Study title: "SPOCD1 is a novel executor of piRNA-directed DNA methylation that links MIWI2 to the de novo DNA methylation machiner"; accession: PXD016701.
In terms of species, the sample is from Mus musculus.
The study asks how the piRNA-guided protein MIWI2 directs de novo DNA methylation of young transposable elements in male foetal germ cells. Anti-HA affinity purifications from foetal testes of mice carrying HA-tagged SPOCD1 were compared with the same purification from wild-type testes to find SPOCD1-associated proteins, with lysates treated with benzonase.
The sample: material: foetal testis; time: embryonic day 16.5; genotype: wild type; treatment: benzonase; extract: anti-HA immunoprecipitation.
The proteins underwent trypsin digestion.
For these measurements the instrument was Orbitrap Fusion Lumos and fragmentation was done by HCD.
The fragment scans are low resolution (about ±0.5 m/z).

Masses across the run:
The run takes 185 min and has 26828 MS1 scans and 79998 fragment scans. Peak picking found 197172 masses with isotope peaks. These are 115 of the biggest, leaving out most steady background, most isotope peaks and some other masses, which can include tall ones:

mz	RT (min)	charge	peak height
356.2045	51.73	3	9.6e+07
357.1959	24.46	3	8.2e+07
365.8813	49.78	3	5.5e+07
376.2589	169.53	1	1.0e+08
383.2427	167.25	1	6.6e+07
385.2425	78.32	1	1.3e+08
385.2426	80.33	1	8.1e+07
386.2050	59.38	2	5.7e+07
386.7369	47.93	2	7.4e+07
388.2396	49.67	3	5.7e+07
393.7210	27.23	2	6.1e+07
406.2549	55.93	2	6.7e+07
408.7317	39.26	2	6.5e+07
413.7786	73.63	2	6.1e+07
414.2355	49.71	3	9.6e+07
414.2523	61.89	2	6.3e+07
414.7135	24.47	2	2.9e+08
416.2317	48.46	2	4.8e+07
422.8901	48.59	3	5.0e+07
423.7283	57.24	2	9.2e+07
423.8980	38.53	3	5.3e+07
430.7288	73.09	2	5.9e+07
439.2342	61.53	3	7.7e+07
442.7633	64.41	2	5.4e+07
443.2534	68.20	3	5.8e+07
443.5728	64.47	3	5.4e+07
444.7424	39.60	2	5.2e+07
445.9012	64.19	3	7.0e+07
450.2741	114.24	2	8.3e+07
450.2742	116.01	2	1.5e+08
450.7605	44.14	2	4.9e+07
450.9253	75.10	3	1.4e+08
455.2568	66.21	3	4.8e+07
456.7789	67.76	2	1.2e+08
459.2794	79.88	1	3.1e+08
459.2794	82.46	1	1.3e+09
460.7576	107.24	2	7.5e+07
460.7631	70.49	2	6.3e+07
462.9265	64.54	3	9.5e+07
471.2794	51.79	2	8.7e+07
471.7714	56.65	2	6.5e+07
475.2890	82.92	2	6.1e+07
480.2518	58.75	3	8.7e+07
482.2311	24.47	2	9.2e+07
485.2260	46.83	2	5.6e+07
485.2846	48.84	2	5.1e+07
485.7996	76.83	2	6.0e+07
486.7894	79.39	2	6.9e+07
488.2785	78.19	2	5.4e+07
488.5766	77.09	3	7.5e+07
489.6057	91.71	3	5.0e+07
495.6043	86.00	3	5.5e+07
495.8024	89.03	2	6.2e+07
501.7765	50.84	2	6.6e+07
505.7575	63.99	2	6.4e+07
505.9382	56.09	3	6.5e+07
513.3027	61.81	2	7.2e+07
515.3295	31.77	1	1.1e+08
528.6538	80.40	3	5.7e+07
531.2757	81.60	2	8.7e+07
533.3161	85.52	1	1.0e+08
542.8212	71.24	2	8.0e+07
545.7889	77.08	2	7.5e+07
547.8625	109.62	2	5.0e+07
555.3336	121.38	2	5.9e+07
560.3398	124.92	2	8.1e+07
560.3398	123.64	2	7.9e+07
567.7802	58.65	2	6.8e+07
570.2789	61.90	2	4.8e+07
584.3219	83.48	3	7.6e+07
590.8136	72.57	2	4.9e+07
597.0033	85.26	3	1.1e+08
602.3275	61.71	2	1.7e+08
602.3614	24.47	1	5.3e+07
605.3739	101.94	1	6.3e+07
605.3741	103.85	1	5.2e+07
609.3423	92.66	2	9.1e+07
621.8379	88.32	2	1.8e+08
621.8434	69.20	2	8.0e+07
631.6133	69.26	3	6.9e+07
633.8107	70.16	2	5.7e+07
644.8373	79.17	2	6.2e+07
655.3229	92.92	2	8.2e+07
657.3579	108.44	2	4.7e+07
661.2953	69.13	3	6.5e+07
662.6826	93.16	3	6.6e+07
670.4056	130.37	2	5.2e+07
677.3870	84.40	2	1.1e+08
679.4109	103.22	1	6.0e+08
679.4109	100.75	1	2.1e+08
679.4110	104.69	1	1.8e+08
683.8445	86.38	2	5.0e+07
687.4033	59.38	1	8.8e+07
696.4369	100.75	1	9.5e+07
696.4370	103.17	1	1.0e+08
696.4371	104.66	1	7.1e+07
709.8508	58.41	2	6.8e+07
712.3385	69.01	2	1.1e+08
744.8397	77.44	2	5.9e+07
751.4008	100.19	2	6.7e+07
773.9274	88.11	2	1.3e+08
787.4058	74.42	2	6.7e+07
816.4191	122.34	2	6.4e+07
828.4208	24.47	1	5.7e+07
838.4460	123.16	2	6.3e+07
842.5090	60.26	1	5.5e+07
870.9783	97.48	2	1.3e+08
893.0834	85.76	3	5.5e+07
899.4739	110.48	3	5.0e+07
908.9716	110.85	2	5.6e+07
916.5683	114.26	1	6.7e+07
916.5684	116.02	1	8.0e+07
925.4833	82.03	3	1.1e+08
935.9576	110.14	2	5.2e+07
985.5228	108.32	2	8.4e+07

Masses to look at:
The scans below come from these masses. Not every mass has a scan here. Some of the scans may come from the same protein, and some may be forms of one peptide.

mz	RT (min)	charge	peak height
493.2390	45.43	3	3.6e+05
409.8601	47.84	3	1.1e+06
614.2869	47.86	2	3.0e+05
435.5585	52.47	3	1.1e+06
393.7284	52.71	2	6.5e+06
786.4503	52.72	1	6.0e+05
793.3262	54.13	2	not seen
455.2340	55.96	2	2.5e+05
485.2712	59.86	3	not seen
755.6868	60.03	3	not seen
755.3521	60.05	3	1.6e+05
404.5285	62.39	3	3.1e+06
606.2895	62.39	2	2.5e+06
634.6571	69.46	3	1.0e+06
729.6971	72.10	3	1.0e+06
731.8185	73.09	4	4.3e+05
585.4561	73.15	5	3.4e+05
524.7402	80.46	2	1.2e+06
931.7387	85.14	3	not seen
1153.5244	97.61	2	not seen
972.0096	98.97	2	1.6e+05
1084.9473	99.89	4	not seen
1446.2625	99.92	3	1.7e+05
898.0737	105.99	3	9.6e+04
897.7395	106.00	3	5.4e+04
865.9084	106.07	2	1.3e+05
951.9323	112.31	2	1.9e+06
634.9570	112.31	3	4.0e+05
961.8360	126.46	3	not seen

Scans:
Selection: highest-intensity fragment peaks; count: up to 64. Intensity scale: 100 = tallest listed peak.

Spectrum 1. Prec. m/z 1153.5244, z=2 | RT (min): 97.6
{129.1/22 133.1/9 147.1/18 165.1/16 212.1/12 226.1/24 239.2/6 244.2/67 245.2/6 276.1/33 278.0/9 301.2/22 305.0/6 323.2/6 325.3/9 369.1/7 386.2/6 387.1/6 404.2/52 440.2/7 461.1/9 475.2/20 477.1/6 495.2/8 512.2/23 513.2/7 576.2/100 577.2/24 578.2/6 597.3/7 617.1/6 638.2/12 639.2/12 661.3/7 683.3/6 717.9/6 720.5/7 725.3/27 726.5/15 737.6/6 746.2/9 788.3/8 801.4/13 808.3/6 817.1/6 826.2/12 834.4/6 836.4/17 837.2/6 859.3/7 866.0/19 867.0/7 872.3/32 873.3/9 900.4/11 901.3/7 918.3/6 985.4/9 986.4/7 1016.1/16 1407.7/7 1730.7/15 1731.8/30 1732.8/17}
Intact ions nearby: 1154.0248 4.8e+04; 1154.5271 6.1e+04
Assignments: 147.1 = y1+, 244.2 = y2+, 475.2 = y4+, 638.2 = y5+, 725.3 = y6+, 872.3 = y7+, 985.4 = y8+, 1730.7 = y14+, 866.0 = y14++, 1016.1 = y17++, 276.1 = b2+, 461.1 = b4+, 576.2 = b5+, 801.4 = b7+, 900.4 = b8+, 661.3 = b11++, 717.9 = b12++, 129.1 = y1-H2O+, 226.1 = y2-H2O+, 404.2 = y3+ or b3+, 577.2 = b5+ 13C, 726.5 = y6+ 13C, 873.3 = y7+ 13C, 901.3 = b8+ 13C
Sequence: M(+15.99)QKGDPQVYEELFSYAC(+57.02)PK
Confidence: near certain, 99%
Other possibilities: none found

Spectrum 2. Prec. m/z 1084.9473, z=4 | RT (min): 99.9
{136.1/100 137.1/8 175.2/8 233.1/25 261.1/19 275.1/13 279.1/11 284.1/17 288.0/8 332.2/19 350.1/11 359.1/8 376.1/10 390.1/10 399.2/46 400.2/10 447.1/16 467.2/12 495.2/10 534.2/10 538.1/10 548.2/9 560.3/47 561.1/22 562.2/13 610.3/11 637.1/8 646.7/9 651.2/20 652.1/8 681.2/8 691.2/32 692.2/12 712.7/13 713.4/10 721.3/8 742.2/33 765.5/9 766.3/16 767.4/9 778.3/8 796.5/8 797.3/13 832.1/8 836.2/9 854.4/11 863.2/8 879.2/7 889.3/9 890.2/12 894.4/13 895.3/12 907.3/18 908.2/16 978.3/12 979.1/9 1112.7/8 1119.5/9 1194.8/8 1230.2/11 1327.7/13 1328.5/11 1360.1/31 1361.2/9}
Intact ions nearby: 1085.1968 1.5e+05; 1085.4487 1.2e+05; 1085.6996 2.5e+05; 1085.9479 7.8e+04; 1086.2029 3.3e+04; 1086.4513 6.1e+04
Assignments: 175.2 = y1+, 467.2 = y3+, 538.1 = y4+, 651.2 = y5+, 766.3 = y6+, 894.4 = y7+, 1119.5 = y9+, 560.3 = y9++, 765.5 = y13++, 1112.7 = y19++, 742.2 = y19+++, 796.5 = y20+++, 390.1 = b3+, 691.2 = b6+, 854.4 = b7+, 275.1 = b2-H2O+, 836.2 = b7-H2O+, 548.2 = a5+, 136.1 = imm Y, 652.1 = y5+ 13C, 692.2 = b6+ 13C, 767.4 = y6+ 13C
Sequence: (+42.01)-SYPADDYESEAAYDPYAYPGDYDM(+15.99)HTGDPKQDLAYER
Confidence: very likely, 90%
Other possibilities: none found

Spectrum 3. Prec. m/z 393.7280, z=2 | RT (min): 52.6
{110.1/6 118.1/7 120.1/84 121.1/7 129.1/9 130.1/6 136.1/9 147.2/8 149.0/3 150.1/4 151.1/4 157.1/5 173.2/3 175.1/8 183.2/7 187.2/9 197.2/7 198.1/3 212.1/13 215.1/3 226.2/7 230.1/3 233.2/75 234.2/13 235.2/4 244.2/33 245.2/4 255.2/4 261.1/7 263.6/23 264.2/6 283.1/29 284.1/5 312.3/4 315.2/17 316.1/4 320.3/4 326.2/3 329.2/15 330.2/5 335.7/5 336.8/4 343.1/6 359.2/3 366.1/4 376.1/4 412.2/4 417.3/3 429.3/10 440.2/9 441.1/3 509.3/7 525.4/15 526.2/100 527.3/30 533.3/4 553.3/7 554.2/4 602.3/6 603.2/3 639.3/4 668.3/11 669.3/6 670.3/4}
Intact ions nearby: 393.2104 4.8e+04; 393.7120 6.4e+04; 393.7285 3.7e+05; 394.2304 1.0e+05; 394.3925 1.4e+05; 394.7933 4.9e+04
Assignments: 147.2 = y1+, 244.2 = y2+, 315.2 = y3+, 429.3 = y4+, 526.2 = y5+, 263.6 = y5++, 639.3 = y6+, 261.1 = b2+, 129.1 = y1-H2O+, 226.2 = y2-H2O+, 412.2 = y4-NH3+, 509.3 = y5-NH3+, 525.4 = b5-H2O+, 233.2 = a2+, 527.3 = y5+ 13C
Sequence: FLPNAPK
Confidence: very likely, 95%
Other possibilities: none found

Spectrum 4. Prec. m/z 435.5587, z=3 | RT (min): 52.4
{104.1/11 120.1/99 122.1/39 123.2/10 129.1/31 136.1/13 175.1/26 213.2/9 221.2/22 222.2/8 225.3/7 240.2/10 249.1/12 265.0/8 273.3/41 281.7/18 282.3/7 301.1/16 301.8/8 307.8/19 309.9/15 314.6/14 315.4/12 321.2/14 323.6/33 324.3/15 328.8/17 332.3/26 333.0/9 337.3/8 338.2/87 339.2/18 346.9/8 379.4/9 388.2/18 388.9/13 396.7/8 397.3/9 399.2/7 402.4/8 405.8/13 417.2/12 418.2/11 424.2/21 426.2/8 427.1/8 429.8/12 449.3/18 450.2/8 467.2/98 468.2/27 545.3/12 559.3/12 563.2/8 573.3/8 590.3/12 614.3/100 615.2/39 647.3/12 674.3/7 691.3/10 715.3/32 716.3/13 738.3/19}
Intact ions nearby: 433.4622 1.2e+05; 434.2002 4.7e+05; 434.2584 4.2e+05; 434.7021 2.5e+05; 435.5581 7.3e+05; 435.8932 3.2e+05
Assignments: 175.1 = y1+, 338.2 = y2+, 467.2 = y3+, 614.3 = y4+, 307.8 = y4++, 715.3 = y5+, 129.1 = b2++, 590.3 = b5+, 691.3 = b6+, 323.6 = b8+++, 321.2 = y2-NH3+, 240.2 = b2-NH3+, 426.2 = b4-NH3+, 573.3 = b5-NH3+, 674.3 = b6-NH3+, 337.3 = b6-H2O++, 429.8 = parent-H2O+++, 120.1 = imm F, 136.1 = imm Y, 468.2 = y3+ 13C, 615.2 = y4+ 13C, 716.3 = y5+ 13C
Sequence: KKEGFTFEYR
Confidence: near certain, 99%
Other possibilities: none found

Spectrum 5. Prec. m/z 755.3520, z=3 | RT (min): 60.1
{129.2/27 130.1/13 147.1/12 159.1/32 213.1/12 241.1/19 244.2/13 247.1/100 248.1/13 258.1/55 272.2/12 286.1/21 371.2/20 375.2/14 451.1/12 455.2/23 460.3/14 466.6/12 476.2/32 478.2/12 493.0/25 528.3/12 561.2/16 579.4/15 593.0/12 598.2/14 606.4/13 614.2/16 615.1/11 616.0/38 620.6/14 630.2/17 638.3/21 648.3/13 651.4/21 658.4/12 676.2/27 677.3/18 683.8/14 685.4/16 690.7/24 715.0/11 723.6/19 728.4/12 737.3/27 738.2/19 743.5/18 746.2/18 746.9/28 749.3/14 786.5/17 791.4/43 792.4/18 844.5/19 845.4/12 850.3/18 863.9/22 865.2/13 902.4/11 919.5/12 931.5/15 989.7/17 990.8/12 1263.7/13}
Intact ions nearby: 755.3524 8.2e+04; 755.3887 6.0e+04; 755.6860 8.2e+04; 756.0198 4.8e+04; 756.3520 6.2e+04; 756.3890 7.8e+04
Assignments: 147.1 = y1+, 476.2 = y4+, 676.2 = y6+, 791.4 = y7+, 919.5 = y8+, 460.3 = y8++, 286.1 = b2+, 685.4 = b5+, 630.2 = b10++, 737.3 = b12++, 129.2 = y1-H2O+, 371.2 = y3-H2O+, 902.4 = y8-NH3+, 728.4 = b12-H2O++, 258.1 = a2+, 579.4 = b9++ or y15+++, 159.1 = imm W, 792.4 = y7+ 13C
Sequence: WVNERVDEETSQDSLSQNK
Confidence: near certain, 99%
Other possibilities: none found

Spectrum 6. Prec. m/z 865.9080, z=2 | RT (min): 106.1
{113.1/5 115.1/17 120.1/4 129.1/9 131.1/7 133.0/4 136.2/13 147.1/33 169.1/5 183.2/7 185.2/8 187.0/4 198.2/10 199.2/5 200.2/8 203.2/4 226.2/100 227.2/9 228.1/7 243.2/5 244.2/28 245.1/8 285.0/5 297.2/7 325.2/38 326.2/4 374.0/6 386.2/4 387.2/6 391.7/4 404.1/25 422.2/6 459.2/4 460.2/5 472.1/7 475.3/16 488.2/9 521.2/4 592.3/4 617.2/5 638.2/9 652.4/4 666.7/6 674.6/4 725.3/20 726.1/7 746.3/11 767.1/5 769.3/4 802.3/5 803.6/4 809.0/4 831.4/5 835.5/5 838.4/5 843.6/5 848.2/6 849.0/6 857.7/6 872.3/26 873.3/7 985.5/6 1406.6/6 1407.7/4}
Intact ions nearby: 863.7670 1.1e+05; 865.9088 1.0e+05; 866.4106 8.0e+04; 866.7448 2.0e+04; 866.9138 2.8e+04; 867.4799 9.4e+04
Relative to scan 1, the neutral mass is about 575.23 Da lighter. Shared peaks include scan 1's y1+, y2+, y4+, y5+, y6+, y7+ and y8+. Moved by the same mass: scan 1's b8+ to 325.2 (b3+ here).
Assignments: 147.1 = y1+, 244.2 = y2+, 404.1 = y3+, 475.3 = y4+, 638.2 = y5+, 725.3 = y6+, 872.3 = y7+, 985.5 = y8+, 1406.6 = y11+, 325.2 = b3+, 488.2 = b4+, 617.2 = b5+, 746.3 = b6+, 129.1 = y1-H2O+, 386.2 = y3-H2O+, 387.2 = y3-NH3+, 198.2 = a2+, 297.2 = a3+, 460.2 = a4+, 831.4 = a7+, 226.2 = b2+ or y2-H2O+, 120.1 = imm F, 136.2 = imm Y, 873.3 = y7+ 13C, 1407.7 = y11+ 13C
Sequence: PQVYEELFSYAC(+57.02)PK
Confidence: near certain, 99%
Other possibilities: none found

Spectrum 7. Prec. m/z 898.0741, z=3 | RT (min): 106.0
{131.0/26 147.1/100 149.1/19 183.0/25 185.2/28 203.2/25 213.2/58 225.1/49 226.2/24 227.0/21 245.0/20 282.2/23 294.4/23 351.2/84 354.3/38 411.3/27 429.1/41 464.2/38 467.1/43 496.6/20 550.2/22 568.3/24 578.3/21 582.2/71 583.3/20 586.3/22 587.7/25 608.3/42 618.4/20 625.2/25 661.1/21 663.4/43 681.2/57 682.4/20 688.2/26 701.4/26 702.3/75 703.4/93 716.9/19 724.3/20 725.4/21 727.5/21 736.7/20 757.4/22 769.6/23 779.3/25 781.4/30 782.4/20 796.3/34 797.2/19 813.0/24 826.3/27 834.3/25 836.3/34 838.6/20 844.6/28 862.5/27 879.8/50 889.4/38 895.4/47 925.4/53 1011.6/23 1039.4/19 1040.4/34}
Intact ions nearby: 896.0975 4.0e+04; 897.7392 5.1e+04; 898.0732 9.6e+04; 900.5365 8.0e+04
Assignments: 147.1 = y1+, 351.2 = y3+, 464.2 = y4+, 724.3 = y6+, 781.4 = y7+, 895.4 = y8+, 225.1 = b2+, 467.1 = b4+, 582.2 = b5+, 681.2 = b6+, 796.3 = b7+, 925.4 = b8+, 1039.4 = b9+, 725.4 = b13-H2O++, 583.3 = b5+ 13C, 682.4 = b6+ 13C, 782.4 = y7+ 13C, 797.2 = b7+ 13C
Sequence: SHELDVDENPDSEVDDNGFLLGFK via the M+1 peak
Confidence: near certain, 99%
Other possibilities: none found

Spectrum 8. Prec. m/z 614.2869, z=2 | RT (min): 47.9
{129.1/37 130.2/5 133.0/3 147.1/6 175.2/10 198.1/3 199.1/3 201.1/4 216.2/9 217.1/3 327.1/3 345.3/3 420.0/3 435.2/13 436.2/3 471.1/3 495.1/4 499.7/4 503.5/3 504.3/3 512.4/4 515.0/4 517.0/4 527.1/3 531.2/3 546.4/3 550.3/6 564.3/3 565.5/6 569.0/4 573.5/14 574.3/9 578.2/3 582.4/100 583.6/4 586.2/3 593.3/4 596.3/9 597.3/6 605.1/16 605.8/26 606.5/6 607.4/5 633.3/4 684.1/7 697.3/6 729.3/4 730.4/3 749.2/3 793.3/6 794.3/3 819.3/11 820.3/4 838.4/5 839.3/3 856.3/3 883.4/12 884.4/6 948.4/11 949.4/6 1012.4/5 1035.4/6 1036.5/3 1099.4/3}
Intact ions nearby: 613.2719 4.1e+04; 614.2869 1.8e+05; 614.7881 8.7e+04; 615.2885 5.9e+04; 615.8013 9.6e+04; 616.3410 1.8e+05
Assignments: 175.2 = y1+, 435.2 = y3+, 550.3 = y4+, 697.3 = y5+, 883.4 = y7+, 1012.4 = y8+, 1099.4 = y9+, 216.2 = b2+, 345.3 = b3+, 531.2 = b5+, 793.3 = b7+, 198.1 = b2-H2O+, 199.1 = b2-NH3+, 327.1 = b3-H2O+, 1035.4 = b9-H2O+, 605.1 = parent-H2O++, 436.2 = y3+ 13C, 794.3 = b7+ 13C, 884.4 = y7+ 13C
Sequence: KSEGEM(+15.99)DFLR
Confidence: near certain, 99%
Other possibilities: none found

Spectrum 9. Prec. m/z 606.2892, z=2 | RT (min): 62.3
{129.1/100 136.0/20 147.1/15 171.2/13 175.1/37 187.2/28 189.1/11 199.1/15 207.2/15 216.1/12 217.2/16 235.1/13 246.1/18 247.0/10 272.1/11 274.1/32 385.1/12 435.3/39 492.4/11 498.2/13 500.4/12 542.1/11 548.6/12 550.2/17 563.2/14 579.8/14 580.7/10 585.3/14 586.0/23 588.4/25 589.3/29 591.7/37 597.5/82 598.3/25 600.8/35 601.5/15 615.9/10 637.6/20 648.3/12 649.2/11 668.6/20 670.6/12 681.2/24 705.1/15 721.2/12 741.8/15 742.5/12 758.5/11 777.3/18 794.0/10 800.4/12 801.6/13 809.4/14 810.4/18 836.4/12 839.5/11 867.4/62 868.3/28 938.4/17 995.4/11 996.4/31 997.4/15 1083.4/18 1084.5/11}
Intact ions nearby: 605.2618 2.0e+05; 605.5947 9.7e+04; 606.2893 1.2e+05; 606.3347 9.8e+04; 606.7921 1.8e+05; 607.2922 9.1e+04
Relative to scan 8, this peptide measures about 16.00 Da lighter. The peaks in common include scan 8's b2+, y1+, y3+ and y4+. Moved by the same mass: that scan's b7+ to 777.3, y5+ to 681.2, y7+ to 867.4, y8+ to 996.4, y9+ to 1083.4.
Assignments: 175.1 = y1+, 435.3 = y3+, 550.2 = y4+, 681.2 = y5+, 810.4 = y6+, 867.4 = y7+, 996.4 = y8+, 1083.4 = y9+, 216.1 = b2+, 777.3 = b7+, 199.1 = b2-NH3+, 385.1 = b4-NH3+, 597.5 = parent-H2O++, 868.3 = y7+ 13C, 997.4 = y8+ 13C, 1084.5 = y9+ 13C
Sequence: KSEGEMDFLR
Confidence: near certain, 99%
Other possibilities: none found

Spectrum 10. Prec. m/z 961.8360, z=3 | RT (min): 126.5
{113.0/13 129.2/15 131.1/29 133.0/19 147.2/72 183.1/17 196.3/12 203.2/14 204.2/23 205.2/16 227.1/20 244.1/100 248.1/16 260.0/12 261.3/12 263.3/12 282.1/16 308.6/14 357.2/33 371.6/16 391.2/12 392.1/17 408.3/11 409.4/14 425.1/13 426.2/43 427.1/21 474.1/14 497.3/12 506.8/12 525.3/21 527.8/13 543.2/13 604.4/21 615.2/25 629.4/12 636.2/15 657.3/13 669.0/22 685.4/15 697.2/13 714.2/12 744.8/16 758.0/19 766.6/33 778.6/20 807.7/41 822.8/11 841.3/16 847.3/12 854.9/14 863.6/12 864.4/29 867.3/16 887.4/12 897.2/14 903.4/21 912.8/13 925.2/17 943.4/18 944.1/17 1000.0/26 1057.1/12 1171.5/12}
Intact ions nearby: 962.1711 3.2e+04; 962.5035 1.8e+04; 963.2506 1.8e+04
Assignments: 147.2 = y1+, 204.2 = y2+, 392.1 = y4+, 604.4 = y6+, 629.4 = y12++, 758.0 = y15++, 807.7 = y16++, 864.4 = y17++, 1000.0 = y20++, 1057.1 = y21++, 1171.5 = y23++, 244.1 = b2+, 357.2 = b3+, 543.2 = b5+, 943.4 = b9+, 129.2 = y1-H2O+, 227.1 = b2-NH3+, 426.2 = b4-H2O+, 525.3 = b5-H2O+
Sequence: DQLSVLDN(+0.98)GVDIVVGTPGRLDDLVSTGK
Confidence: very likely, 90%
Other possibilities: none found

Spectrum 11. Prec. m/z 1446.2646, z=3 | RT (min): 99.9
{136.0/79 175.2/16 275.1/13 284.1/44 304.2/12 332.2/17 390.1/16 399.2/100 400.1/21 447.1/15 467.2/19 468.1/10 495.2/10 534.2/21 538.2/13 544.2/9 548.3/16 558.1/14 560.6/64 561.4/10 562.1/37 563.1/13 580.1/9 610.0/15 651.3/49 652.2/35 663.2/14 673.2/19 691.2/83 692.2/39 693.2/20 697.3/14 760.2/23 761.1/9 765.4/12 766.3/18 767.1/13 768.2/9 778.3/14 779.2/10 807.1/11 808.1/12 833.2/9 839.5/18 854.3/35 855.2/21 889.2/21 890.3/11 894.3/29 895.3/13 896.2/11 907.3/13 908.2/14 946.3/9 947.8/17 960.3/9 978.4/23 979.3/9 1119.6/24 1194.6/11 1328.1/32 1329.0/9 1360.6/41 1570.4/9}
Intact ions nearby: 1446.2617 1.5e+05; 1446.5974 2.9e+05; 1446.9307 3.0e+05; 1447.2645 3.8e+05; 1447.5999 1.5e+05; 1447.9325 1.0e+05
The same neutral mass as scan 2, in a different charge state and at about the same time. Recurring here: scan 2's y3+, y4+, y5+, y6+, y7+, y9+, y9++ and y13++.
Assignments: 175.2 = y1+, 304.2 = y2+, 467.2 = y3+, 538.2 = y4+, 651.3 = y5+, 766.3 = y6+, 894.3 = y7+, 1119.6 = y9+, 560.6 = y9++, 765.4 = y13++, 390.1 = b3+, 691.2 = b6+, 854.3 = b7+, 275.1 = b2-H2O+, 558.1 = b5-H2O+, 673.2 = b6-H2O+, 663.2 = a6+, 136.0 = imm Y, 692.2 = b6+ 13C, 855.2 = b7+ 13C, 895.3 = y7+ 13C
Sequence: (+42.01)-SYPADDYESEAAYDPYAYPGDYDM(+15.99)HTGDPKQDLAYER
Confidence: very likely, 90%
Other possibilities: none found

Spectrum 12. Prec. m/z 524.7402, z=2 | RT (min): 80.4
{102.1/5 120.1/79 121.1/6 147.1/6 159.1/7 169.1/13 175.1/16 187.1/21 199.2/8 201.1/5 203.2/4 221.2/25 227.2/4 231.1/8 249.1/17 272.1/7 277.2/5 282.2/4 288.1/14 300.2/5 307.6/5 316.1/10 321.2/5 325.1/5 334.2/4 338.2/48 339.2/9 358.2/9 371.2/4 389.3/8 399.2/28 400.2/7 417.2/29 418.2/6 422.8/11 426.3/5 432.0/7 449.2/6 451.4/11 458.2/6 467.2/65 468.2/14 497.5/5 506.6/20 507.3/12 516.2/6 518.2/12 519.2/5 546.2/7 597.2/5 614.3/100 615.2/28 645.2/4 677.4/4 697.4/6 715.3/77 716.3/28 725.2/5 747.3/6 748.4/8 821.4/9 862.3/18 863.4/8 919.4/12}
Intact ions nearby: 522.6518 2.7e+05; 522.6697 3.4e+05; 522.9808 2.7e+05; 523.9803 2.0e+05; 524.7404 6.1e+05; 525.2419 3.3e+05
Relative to scan 4, the neutral mass is about 256.19 Da lighter. Shared peaks include scan 4's y1+, y2+, y3+, y4+ and y5+. Moved by the same mass: scan 4's b5+ to 334.2 (b3+ here).
Assignments: 175.1 = y1+, 338.2 = y2+, 467.2 = y3+, 614.3 = y4+, 715.3 = y5+, 358.2 = y5++, 862.3 = y6+, 919.4 = y7+, 187.1 = b2+, 334.2 = b3+, 321.2 = y2-NH3+, 449.2 = y3-H2O+, 597.2 = y4-NH3+, 697.4 = y5-H2O+, 422.8 = y6-H2O++, 169.1 = b2-H2O+, 316.1 = b3-H2O+, 417.2 = b4-H2O+, 102.1 = a1+, 159.1 = a2+, 120.1 = imm F, 418.2 = b4-H2O+ 13C, 468.2 = y3+ 13C, 615.2 = y4+ 13C, 716.3 = y5+ 13C, 863.4 = y6+ 13C
Sequence: EGFTFEYR
Confidence: near certain, 99%
Other possibilities: none found

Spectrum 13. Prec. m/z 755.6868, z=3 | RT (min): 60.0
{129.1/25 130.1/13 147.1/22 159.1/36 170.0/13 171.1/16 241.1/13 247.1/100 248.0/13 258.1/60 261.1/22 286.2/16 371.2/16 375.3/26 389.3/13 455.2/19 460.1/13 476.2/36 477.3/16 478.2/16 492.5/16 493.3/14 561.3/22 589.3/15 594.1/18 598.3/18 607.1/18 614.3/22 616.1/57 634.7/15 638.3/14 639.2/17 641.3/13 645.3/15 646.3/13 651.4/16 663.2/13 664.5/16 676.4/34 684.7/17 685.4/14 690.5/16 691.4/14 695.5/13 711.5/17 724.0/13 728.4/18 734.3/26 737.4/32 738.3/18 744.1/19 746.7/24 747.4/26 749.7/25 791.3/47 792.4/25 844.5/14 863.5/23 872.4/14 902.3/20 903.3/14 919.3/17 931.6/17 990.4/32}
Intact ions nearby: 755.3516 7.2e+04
Assignments: 147.1 = y1+, 261.1 = y2+, 389.3 = y3+, 476.2 = y4+, 589.3 = y5+, 676.4 = y6+, 791.3 = y7+, 919.3 = y8+, 990.4 = y17++, 286.2 = b2+, 685.4 = b5+, 737.4 = b12++, 371.2 = y3-H2O+, 258.1 = a2+, 159.1 = imm W, 792.4 = y7+ 13C
Sequence: WVNERVDEETSQDSLSQNK via the M+1 peak
Confidence: near certain, 99%
Other possibilities: none found

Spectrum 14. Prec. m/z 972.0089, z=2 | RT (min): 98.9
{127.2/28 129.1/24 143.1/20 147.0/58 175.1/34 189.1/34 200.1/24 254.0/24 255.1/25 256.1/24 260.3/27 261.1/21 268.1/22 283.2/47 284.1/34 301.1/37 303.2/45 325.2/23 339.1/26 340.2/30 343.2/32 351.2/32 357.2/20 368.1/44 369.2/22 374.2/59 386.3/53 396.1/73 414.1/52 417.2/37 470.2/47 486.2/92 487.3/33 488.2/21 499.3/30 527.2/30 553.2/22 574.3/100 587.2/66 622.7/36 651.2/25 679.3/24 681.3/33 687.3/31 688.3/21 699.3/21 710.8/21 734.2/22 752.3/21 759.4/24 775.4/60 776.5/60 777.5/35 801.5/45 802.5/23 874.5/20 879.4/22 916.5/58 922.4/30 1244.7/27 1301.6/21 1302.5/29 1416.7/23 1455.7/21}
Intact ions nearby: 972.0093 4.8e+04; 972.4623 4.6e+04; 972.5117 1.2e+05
Assignments: 147.0 = y1+, 260.3 = y2+, 486.2 = y4+, 587.2 = y5+, 775.4 = y7+, 922.4 = y8+, 574.3 = y10++, 1244.7 = y11+, 622.7 = y11++, 1301.6 = y12+, 651.2 = y12++, 1416.7 = y13+, 143.1 = b2+, 200.1 = b3+, 301.1 = b4+, 414.1 = b5+, 527.2 = b6+, 699.3 = b8+, 129.1 = y1-H2O+, 396.1 = b5-H2O+, 681.3 = b8-H2O+, 499.3 = a6+, 487.3 = y4+ 13C
Sequence: AAGTLLN(+0.98)GPPQFSTTPEIK
Confidence: near certain, 98%
Other possibilities: none found

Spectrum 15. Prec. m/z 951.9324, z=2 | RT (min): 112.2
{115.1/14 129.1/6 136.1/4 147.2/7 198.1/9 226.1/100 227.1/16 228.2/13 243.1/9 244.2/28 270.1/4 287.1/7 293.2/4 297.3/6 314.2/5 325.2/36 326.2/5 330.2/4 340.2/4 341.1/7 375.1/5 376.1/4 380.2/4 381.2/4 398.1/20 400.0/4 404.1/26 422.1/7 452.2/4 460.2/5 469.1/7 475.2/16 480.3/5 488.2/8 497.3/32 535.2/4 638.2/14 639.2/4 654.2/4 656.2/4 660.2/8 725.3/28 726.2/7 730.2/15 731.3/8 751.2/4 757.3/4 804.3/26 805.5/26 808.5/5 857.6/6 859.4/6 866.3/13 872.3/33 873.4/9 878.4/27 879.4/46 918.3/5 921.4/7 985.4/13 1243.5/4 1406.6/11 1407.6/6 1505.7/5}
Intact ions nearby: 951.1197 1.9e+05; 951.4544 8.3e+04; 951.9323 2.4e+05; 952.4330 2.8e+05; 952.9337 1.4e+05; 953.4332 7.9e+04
Compared with scan 6, this peptide measures about 172.05 Da heavier. Shared peaks include that scan's y2+, y3+, y4+, y5+, y6+, y7+, y8+ and y11+. Moved by the same mass: scan 6's b3+ to 497.3 (b5+ here), b4+ to 660.2 (b6+ here), b6+ to 918.3 (b8+ here).
Assignments: 147.2 = y1+, 244.2 = y2+, 404.1 = y3+, 475.2 = y4+, 638.2 = y5+, 725.3 = y6+, 872.3 = y7+, 985.4 = y8+, 1243.5 = y10+, 1406.6 = y11+, 1505.7 = y12+, 866.3 = y14++, 270.1 = b3+, 398.1 = b4+, 497.3 = b5+, 660.2 = b6+, 918.3 = b8+, 129.1 = y1-H2O+, 226.1 = y2-H2O+, 808.5 = y13-H2O++, 380.2 = b4-H2O+, 381.2 = b4-NH3+, 480.3 = b5-NH3+, 469.1 = a5+, 136.1 = imm Y, 639.2 = y5+ 13C, 726.2 = y6+ 13C, 873.4 = y7+ 13C, 1407.6 = y11+ 13C
Sequence: GDPQVYEELFSYAC(+57.02)PK
Confidence: near certain, 99%
Other possibilities: none found

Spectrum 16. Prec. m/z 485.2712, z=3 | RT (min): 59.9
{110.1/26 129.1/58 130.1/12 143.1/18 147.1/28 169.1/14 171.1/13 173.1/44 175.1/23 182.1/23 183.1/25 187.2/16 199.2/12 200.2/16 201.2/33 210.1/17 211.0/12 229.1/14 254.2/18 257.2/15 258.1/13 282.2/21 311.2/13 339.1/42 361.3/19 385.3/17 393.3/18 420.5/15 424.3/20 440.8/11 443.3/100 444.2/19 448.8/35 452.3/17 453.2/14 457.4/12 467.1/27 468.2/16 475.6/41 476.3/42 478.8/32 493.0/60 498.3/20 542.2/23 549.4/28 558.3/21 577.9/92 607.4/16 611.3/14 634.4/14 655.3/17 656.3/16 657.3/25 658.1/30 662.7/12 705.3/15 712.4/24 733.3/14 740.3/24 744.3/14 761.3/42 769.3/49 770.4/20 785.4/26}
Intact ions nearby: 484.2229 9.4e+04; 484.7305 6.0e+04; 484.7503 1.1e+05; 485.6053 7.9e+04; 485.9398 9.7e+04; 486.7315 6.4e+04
Assignments: 147.1 = y1+, 443.3 = y4+, 558.3 = y5+, 657.3 = y6+, 785.4 = y7+, 393.3 = y7++, 457.4 = y8++, 493.0 = y9++, 549.4 = y10++, 577.9 = y11++, 634.4 = y12++, 187.2 = b2+, 448.8 = b9++, 129.1 = y1-H2O+, 169.1 = b2-H2O+, 282.2 = b3-H2O+, 339.1 = b4-H2O+, 452.3 = b5-H2O+, 444.2 = y4+ 13C
Sequence: EGLGLAQKVDPAQK
Confidence: near certain, 99%
Other possibilities: none found

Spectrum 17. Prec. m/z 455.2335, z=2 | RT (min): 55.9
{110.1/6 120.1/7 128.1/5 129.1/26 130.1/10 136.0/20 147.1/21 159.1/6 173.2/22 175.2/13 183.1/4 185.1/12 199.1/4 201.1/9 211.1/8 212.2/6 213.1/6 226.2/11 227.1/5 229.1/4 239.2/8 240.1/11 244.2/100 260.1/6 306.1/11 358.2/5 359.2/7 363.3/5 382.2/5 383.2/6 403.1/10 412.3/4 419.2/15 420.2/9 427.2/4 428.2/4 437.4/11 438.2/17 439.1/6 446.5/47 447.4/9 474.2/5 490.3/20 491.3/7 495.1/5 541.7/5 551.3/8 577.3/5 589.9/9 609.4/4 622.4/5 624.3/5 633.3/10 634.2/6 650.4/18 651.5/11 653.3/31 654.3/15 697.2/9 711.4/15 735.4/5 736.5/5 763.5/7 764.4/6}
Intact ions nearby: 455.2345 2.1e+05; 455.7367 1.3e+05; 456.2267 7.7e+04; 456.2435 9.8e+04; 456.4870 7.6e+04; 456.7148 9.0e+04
Assignments: 175.2 = y1+, 306.1 = y2+, 419.2 = y3+, 490.3 = y4+, 653.3 = y5+, 420.2 = b3+, 735.4 = b6+, 239.2 = b2-H2O+, 240.1 = b2-NH3+, 403.1 = b3-NH3+, 474.2 = b4-NH3+, 229.1 = a2+, 446.5 = parent-H2O++, 136.0 = imm Y, 654.3 = y5+ 13C
Sequence: QQYALMR
Confidence: near certain, 99%
Other possibilities: none found

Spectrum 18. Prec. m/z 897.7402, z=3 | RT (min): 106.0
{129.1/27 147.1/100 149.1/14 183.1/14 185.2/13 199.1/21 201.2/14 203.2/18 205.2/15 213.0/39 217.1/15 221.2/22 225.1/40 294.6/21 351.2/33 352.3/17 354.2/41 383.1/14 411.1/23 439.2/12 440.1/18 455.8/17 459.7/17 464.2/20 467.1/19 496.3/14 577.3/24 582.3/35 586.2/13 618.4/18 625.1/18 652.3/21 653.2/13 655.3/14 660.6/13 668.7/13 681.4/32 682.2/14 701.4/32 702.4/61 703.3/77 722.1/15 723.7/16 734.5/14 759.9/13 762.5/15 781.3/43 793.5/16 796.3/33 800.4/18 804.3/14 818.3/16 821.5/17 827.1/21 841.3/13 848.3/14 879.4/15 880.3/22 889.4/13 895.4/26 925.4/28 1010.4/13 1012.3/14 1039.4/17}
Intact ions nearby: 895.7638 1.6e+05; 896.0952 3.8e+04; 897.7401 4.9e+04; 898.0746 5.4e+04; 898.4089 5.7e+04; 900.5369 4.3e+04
Assignments: 147.1 = y1+, 351.2 = y3+, 464.2 = y4+, 577.3 = y5+, 781.3 = y7+, 895.4 = y8+, 1010.4 = y9+, 827.1 = y15++, 225.1 = b2+, 354.2 = b3+, 467.1 = b4+, 582.3 = b5+, 681.4 = b6+, 796.3 = b7+, 925.4 = b8+, 1039.4 = b9+, 734.5 = b13++, 841.3 = b15++, 129.1 = y1-H2O+, 682.2 = b6+ 13C
Sequence: SHELDVDENPDSEVDDNGFLLGFK
Confidence: near certain, 99%
Other possibilities: none found

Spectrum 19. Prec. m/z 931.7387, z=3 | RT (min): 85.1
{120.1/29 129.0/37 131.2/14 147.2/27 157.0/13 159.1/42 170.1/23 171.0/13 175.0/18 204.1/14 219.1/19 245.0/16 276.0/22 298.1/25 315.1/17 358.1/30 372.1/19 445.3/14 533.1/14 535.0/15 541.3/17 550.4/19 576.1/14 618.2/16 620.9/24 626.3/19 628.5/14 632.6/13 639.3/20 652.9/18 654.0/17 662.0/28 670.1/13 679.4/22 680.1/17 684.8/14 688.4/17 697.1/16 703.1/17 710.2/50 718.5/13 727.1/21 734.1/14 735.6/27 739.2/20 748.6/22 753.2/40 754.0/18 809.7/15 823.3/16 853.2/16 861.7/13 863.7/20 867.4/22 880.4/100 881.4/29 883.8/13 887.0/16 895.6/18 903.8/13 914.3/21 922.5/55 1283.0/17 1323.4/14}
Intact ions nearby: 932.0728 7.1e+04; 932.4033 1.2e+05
Assignments: 175.0 = y1+, 550.4 = y4+, 710.2 = y5+, 823.3 = y6+, 880.4 = y7+, 1323.4 = y12+, 315.1 = b2+, 576.1 = b4+, 626.3 = b10++, 662.0 = b11++, 157.0 = y1-H2O+, 245.0 = y2-NH3+, 298.1 = b2-NH3+, 735.6 = b12++ or y13++, 120.1 = imm F, 159.1 = imm W, 881.4 = y7+ 13C
Sequence: WQM(+15.99)NPYDRGSAFAIGSDGLC(+57.02)C(+57.02)QSR via the M+1 peak
Confidence: near certain, 99%
Other possibilities: none found

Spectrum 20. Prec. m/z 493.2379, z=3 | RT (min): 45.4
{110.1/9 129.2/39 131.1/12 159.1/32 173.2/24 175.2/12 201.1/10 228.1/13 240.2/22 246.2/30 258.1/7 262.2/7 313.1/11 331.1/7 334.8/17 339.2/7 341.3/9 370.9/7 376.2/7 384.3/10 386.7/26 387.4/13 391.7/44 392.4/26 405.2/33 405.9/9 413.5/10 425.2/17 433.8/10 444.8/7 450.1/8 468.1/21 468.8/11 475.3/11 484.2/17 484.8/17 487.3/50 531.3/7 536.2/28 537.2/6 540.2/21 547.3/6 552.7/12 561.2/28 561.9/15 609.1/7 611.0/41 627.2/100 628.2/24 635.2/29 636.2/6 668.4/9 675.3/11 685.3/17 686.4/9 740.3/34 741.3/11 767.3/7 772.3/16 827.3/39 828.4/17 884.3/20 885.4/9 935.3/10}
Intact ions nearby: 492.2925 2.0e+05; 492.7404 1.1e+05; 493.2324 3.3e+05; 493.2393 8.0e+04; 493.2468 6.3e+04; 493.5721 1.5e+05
Assignments: 175.2 = y1+, 376.2 = y3+, 536.2 = y4+, 635.2 = y5+, 772.3 = y6+, 386.7 = y6++, 935.3 = y7+, 468.1 = y7++, 561.2 = y8++, 611.0 = y9++, 258.1 = b2+, 240.2 = b2-H2O+, 339.2 = b3-H2O+, 487.3 = parent-H2O+++, 110.1 = imm H, 159.1 = imm W, 537.2 = y4+ 13C, 636.2 = y5+ 13C
Sequence: EKVWYHVC(+57.02)SNR
Confidence: very likely, 95%
Other possibilities: none found

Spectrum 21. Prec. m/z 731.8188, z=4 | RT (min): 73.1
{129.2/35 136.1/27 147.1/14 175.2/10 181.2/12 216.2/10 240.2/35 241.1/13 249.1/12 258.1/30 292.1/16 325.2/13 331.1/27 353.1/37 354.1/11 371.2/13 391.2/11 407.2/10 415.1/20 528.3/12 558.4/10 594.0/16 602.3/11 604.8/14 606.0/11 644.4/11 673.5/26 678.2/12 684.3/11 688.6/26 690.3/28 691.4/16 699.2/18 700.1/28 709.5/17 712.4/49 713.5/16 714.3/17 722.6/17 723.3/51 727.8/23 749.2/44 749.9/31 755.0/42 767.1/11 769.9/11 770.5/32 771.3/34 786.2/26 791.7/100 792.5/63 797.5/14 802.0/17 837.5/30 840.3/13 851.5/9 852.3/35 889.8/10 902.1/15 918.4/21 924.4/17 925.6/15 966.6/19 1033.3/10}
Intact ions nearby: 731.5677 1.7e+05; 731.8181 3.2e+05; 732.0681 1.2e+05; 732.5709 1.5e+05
Assignments: 175.2 = y1+, 391.2 = y3+, 690.3 = y6+, 924.4 = y8+, 604.8 = y10++, 802.0 = y13++, 837.5 = y14++, 902.1 = y15++, 966.6 = y16++, 712.4 = y18+++, 755.0 = y19+++, 797.5 = y20+++, 258.1 = b2+, 371.2 = b3+, 240.2 = b2-H2O+, 353.1 = b3-H2O+, 644.4 = b5-H2O+, 136.1 = imm Y, 354.1 = b3-H2O+ 13C, 691.4 = y6+ 13C
Sequence: EQLYQQAMEEAAWHHM(+15.99)PHPSDSER via the M+1 peak
Confidence: near certain, 98%
Other possibilities: none found

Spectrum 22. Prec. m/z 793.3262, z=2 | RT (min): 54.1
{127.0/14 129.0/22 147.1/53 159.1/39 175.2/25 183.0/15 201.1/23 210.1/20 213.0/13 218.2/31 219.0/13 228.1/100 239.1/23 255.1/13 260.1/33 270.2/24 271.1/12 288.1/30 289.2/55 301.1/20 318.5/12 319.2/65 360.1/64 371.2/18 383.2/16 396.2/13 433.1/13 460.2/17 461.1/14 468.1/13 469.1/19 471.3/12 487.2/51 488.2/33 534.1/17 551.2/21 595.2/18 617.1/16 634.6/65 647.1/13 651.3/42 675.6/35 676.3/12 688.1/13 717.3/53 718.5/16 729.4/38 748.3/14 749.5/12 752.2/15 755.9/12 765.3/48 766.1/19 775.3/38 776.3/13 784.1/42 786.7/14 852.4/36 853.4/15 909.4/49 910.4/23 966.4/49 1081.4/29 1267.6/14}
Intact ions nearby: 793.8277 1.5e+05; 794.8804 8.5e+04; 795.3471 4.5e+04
Assignments: 175.2 = y1+, 289.2 = y2+, 360.1 = y3+, 488.2 = y4+, 651.3 = y5+, 765.3 = y6+, 852.4 = y7+, 909.4 = y8+, 966.4 = y9+, 1081.4 = y10+, 1267.6 = y11+, 634.6 = y11++, 218.2 = b2+, 319.2 = b3+, 471.3 = y4-NH3+, 748.3 = y6-NH3+, 301.1 = b3-H2O+, 487.2 = b4-H2O+, 784.1 = parent-H2O++, 159.1 = imm W, 766.1 = y6+ 13C, 853.4 = y7+ 13C, 910.4 = y8+ 13C
Sequence: GC(+57.02)TWN(+0.98)GGSNYQANR
Confidence: near certain, 99%
Other possibilities: none found

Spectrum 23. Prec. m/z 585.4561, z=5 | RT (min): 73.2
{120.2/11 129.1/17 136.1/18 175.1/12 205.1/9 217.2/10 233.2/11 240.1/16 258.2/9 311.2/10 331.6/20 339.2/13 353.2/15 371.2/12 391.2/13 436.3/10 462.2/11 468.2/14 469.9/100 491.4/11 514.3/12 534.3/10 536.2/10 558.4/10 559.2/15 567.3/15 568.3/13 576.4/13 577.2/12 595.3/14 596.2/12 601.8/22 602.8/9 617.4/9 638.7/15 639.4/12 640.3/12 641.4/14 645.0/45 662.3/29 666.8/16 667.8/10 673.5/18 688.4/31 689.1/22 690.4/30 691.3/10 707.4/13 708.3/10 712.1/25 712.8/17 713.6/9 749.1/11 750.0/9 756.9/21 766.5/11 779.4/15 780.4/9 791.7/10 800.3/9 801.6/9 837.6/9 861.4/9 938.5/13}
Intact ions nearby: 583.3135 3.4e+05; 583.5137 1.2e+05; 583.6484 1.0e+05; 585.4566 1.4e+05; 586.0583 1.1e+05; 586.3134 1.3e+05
Assignments: 175.1 = y1+, 391.2 = y3+, 690.4 = y6+, 766.5 = y12++, 837.6 = y14++, 645.0 = y16+++, 688.4 = y17+++, 258.2 = b2+, 371.2 = b3+, 534.3 = b4+, 662.3 = b5+, 861.4 = b7+, 240.1 = b2-H2O+, 353.2 = b3-H2O+, 136.1 = imm Y, 691.3 = y6+ 13C
Sequence: EQLYQQAMEEAAWHHM(+15.99)PHPSDSER
Confidence: near certain, 99%
Other possibilities: none found

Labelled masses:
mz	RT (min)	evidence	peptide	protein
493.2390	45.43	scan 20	EKVWYHVC(+57.02)SNR	Ddx1
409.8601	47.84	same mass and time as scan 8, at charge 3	KSEGEM(+15.99)DFLR	Eif3l
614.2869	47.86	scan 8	KSEGEM(+15.99)DFLR	Eif3l
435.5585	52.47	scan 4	KKEGFTFEYR	Cnot3
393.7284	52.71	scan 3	FLPNAPK	Ddx1
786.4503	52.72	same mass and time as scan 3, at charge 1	FLPNAPK	Ddx1
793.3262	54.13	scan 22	GC(+57.02)TWN(+0.98)GGSNYQANR	Riok1
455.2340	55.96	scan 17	QQYALMR	Znf319
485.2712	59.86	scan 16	EGLGLAQKVDPAQK	Cnot3
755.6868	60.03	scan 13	WVNERVDEETSQDSLSQNK via the M+1 peak	Tgs1
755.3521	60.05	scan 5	WVNERVDEETSQDSLSQNK	Tgs1
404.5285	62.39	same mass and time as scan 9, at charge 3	KSEGEMDFLR	Eif3l
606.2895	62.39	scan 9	KSEGEMDFLR	Eif3l
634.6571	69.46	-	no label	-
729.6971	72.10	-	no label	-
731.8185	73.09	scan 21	EQLYQQAMEEAAWHHM(+15.99)PHPSDSER via the M+1 peak	Cnot3
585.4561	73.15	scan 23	EQLYQQAMEEAAWHHM(+15.99)PHPSDSER	Cnot3
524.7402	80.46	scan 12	EGFTFEYR	Cnot3
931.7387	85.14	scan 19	WQM(+15.99)NPYDRGSAFAIGSDGLC(+57.02)C(+57.02)QSR via the M+1 peak	Ddx1
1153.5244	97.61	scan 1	M(+15.99)QKGDPQVYEELFSYAC(+57.02)PK	Eif3l
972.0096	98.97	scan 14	AAGTLLN(+0.98)GPPQFSTTPEIK	Cnot3
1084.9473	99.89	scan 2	(+42.01)-SYPADDYESEAAYDPYAYPGDYDM(+15.99)HTGDPKQDLAYER	Eif3l
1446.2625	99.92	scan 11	(+42.01)-SYPADDYESEAAYDPYAYPGDYDM(+15.99)HTGDPKQDLAYER	Eif3l
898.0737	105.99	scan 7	SHELDVDENPDSEVDDNGFLLGFK via the M+1 peak	Tgs1
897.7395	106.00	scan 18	SHELDVDENPDSEVDDNGFLLGFK	Tgs1
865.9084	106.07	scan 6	PQVYEELFSYAC(+57.02)PK	Eif3l
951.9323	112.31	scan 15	GDPQVYEELFSYAC(+57.02)PK	Eif3l
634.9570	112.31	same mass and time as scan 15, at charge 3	GDPQVYEELFSYAC(+57.02)PK	Eif3l
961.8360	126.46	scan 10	DQLSVLDN(+0.98)GVDIVVGTPGRLDDLVSTGK	Ddx1

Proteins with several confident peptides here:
- Scans 1, 2, 6, 8, 9, 11 and 15: 5 peptides of Eukaryotic translation initiation factor 3 subunit L (Eif3l, Q8QZY1). These scans cover residues 2-38, 207-216 and 401-419 of its 564 residues.
- Scans 3, 10, 19 and 20: 4 peptides of ATP-dependent RNA helicase DDX1 (Ddx1, Q91VR5). These scans cover residues 91-114, 282-288, 331-358 and 624-634 of its 740 residues.
- Scans 4, 12, 14, 16, 21 and 23: 5 peptides of CCR4-NOT transcription complex subunit 3 (Cnot3, Q8K0V4). These scans cover residues 106-119, 515-533, 608-631 and 734-743 of its 751 residues.
- Scans 5, 7, 13 and 18: 2 peptides of Trimethylguanosine synthase (Tgs1, Q923W1). These scans cover residues 420-443 and 515-533 of its 853 residues.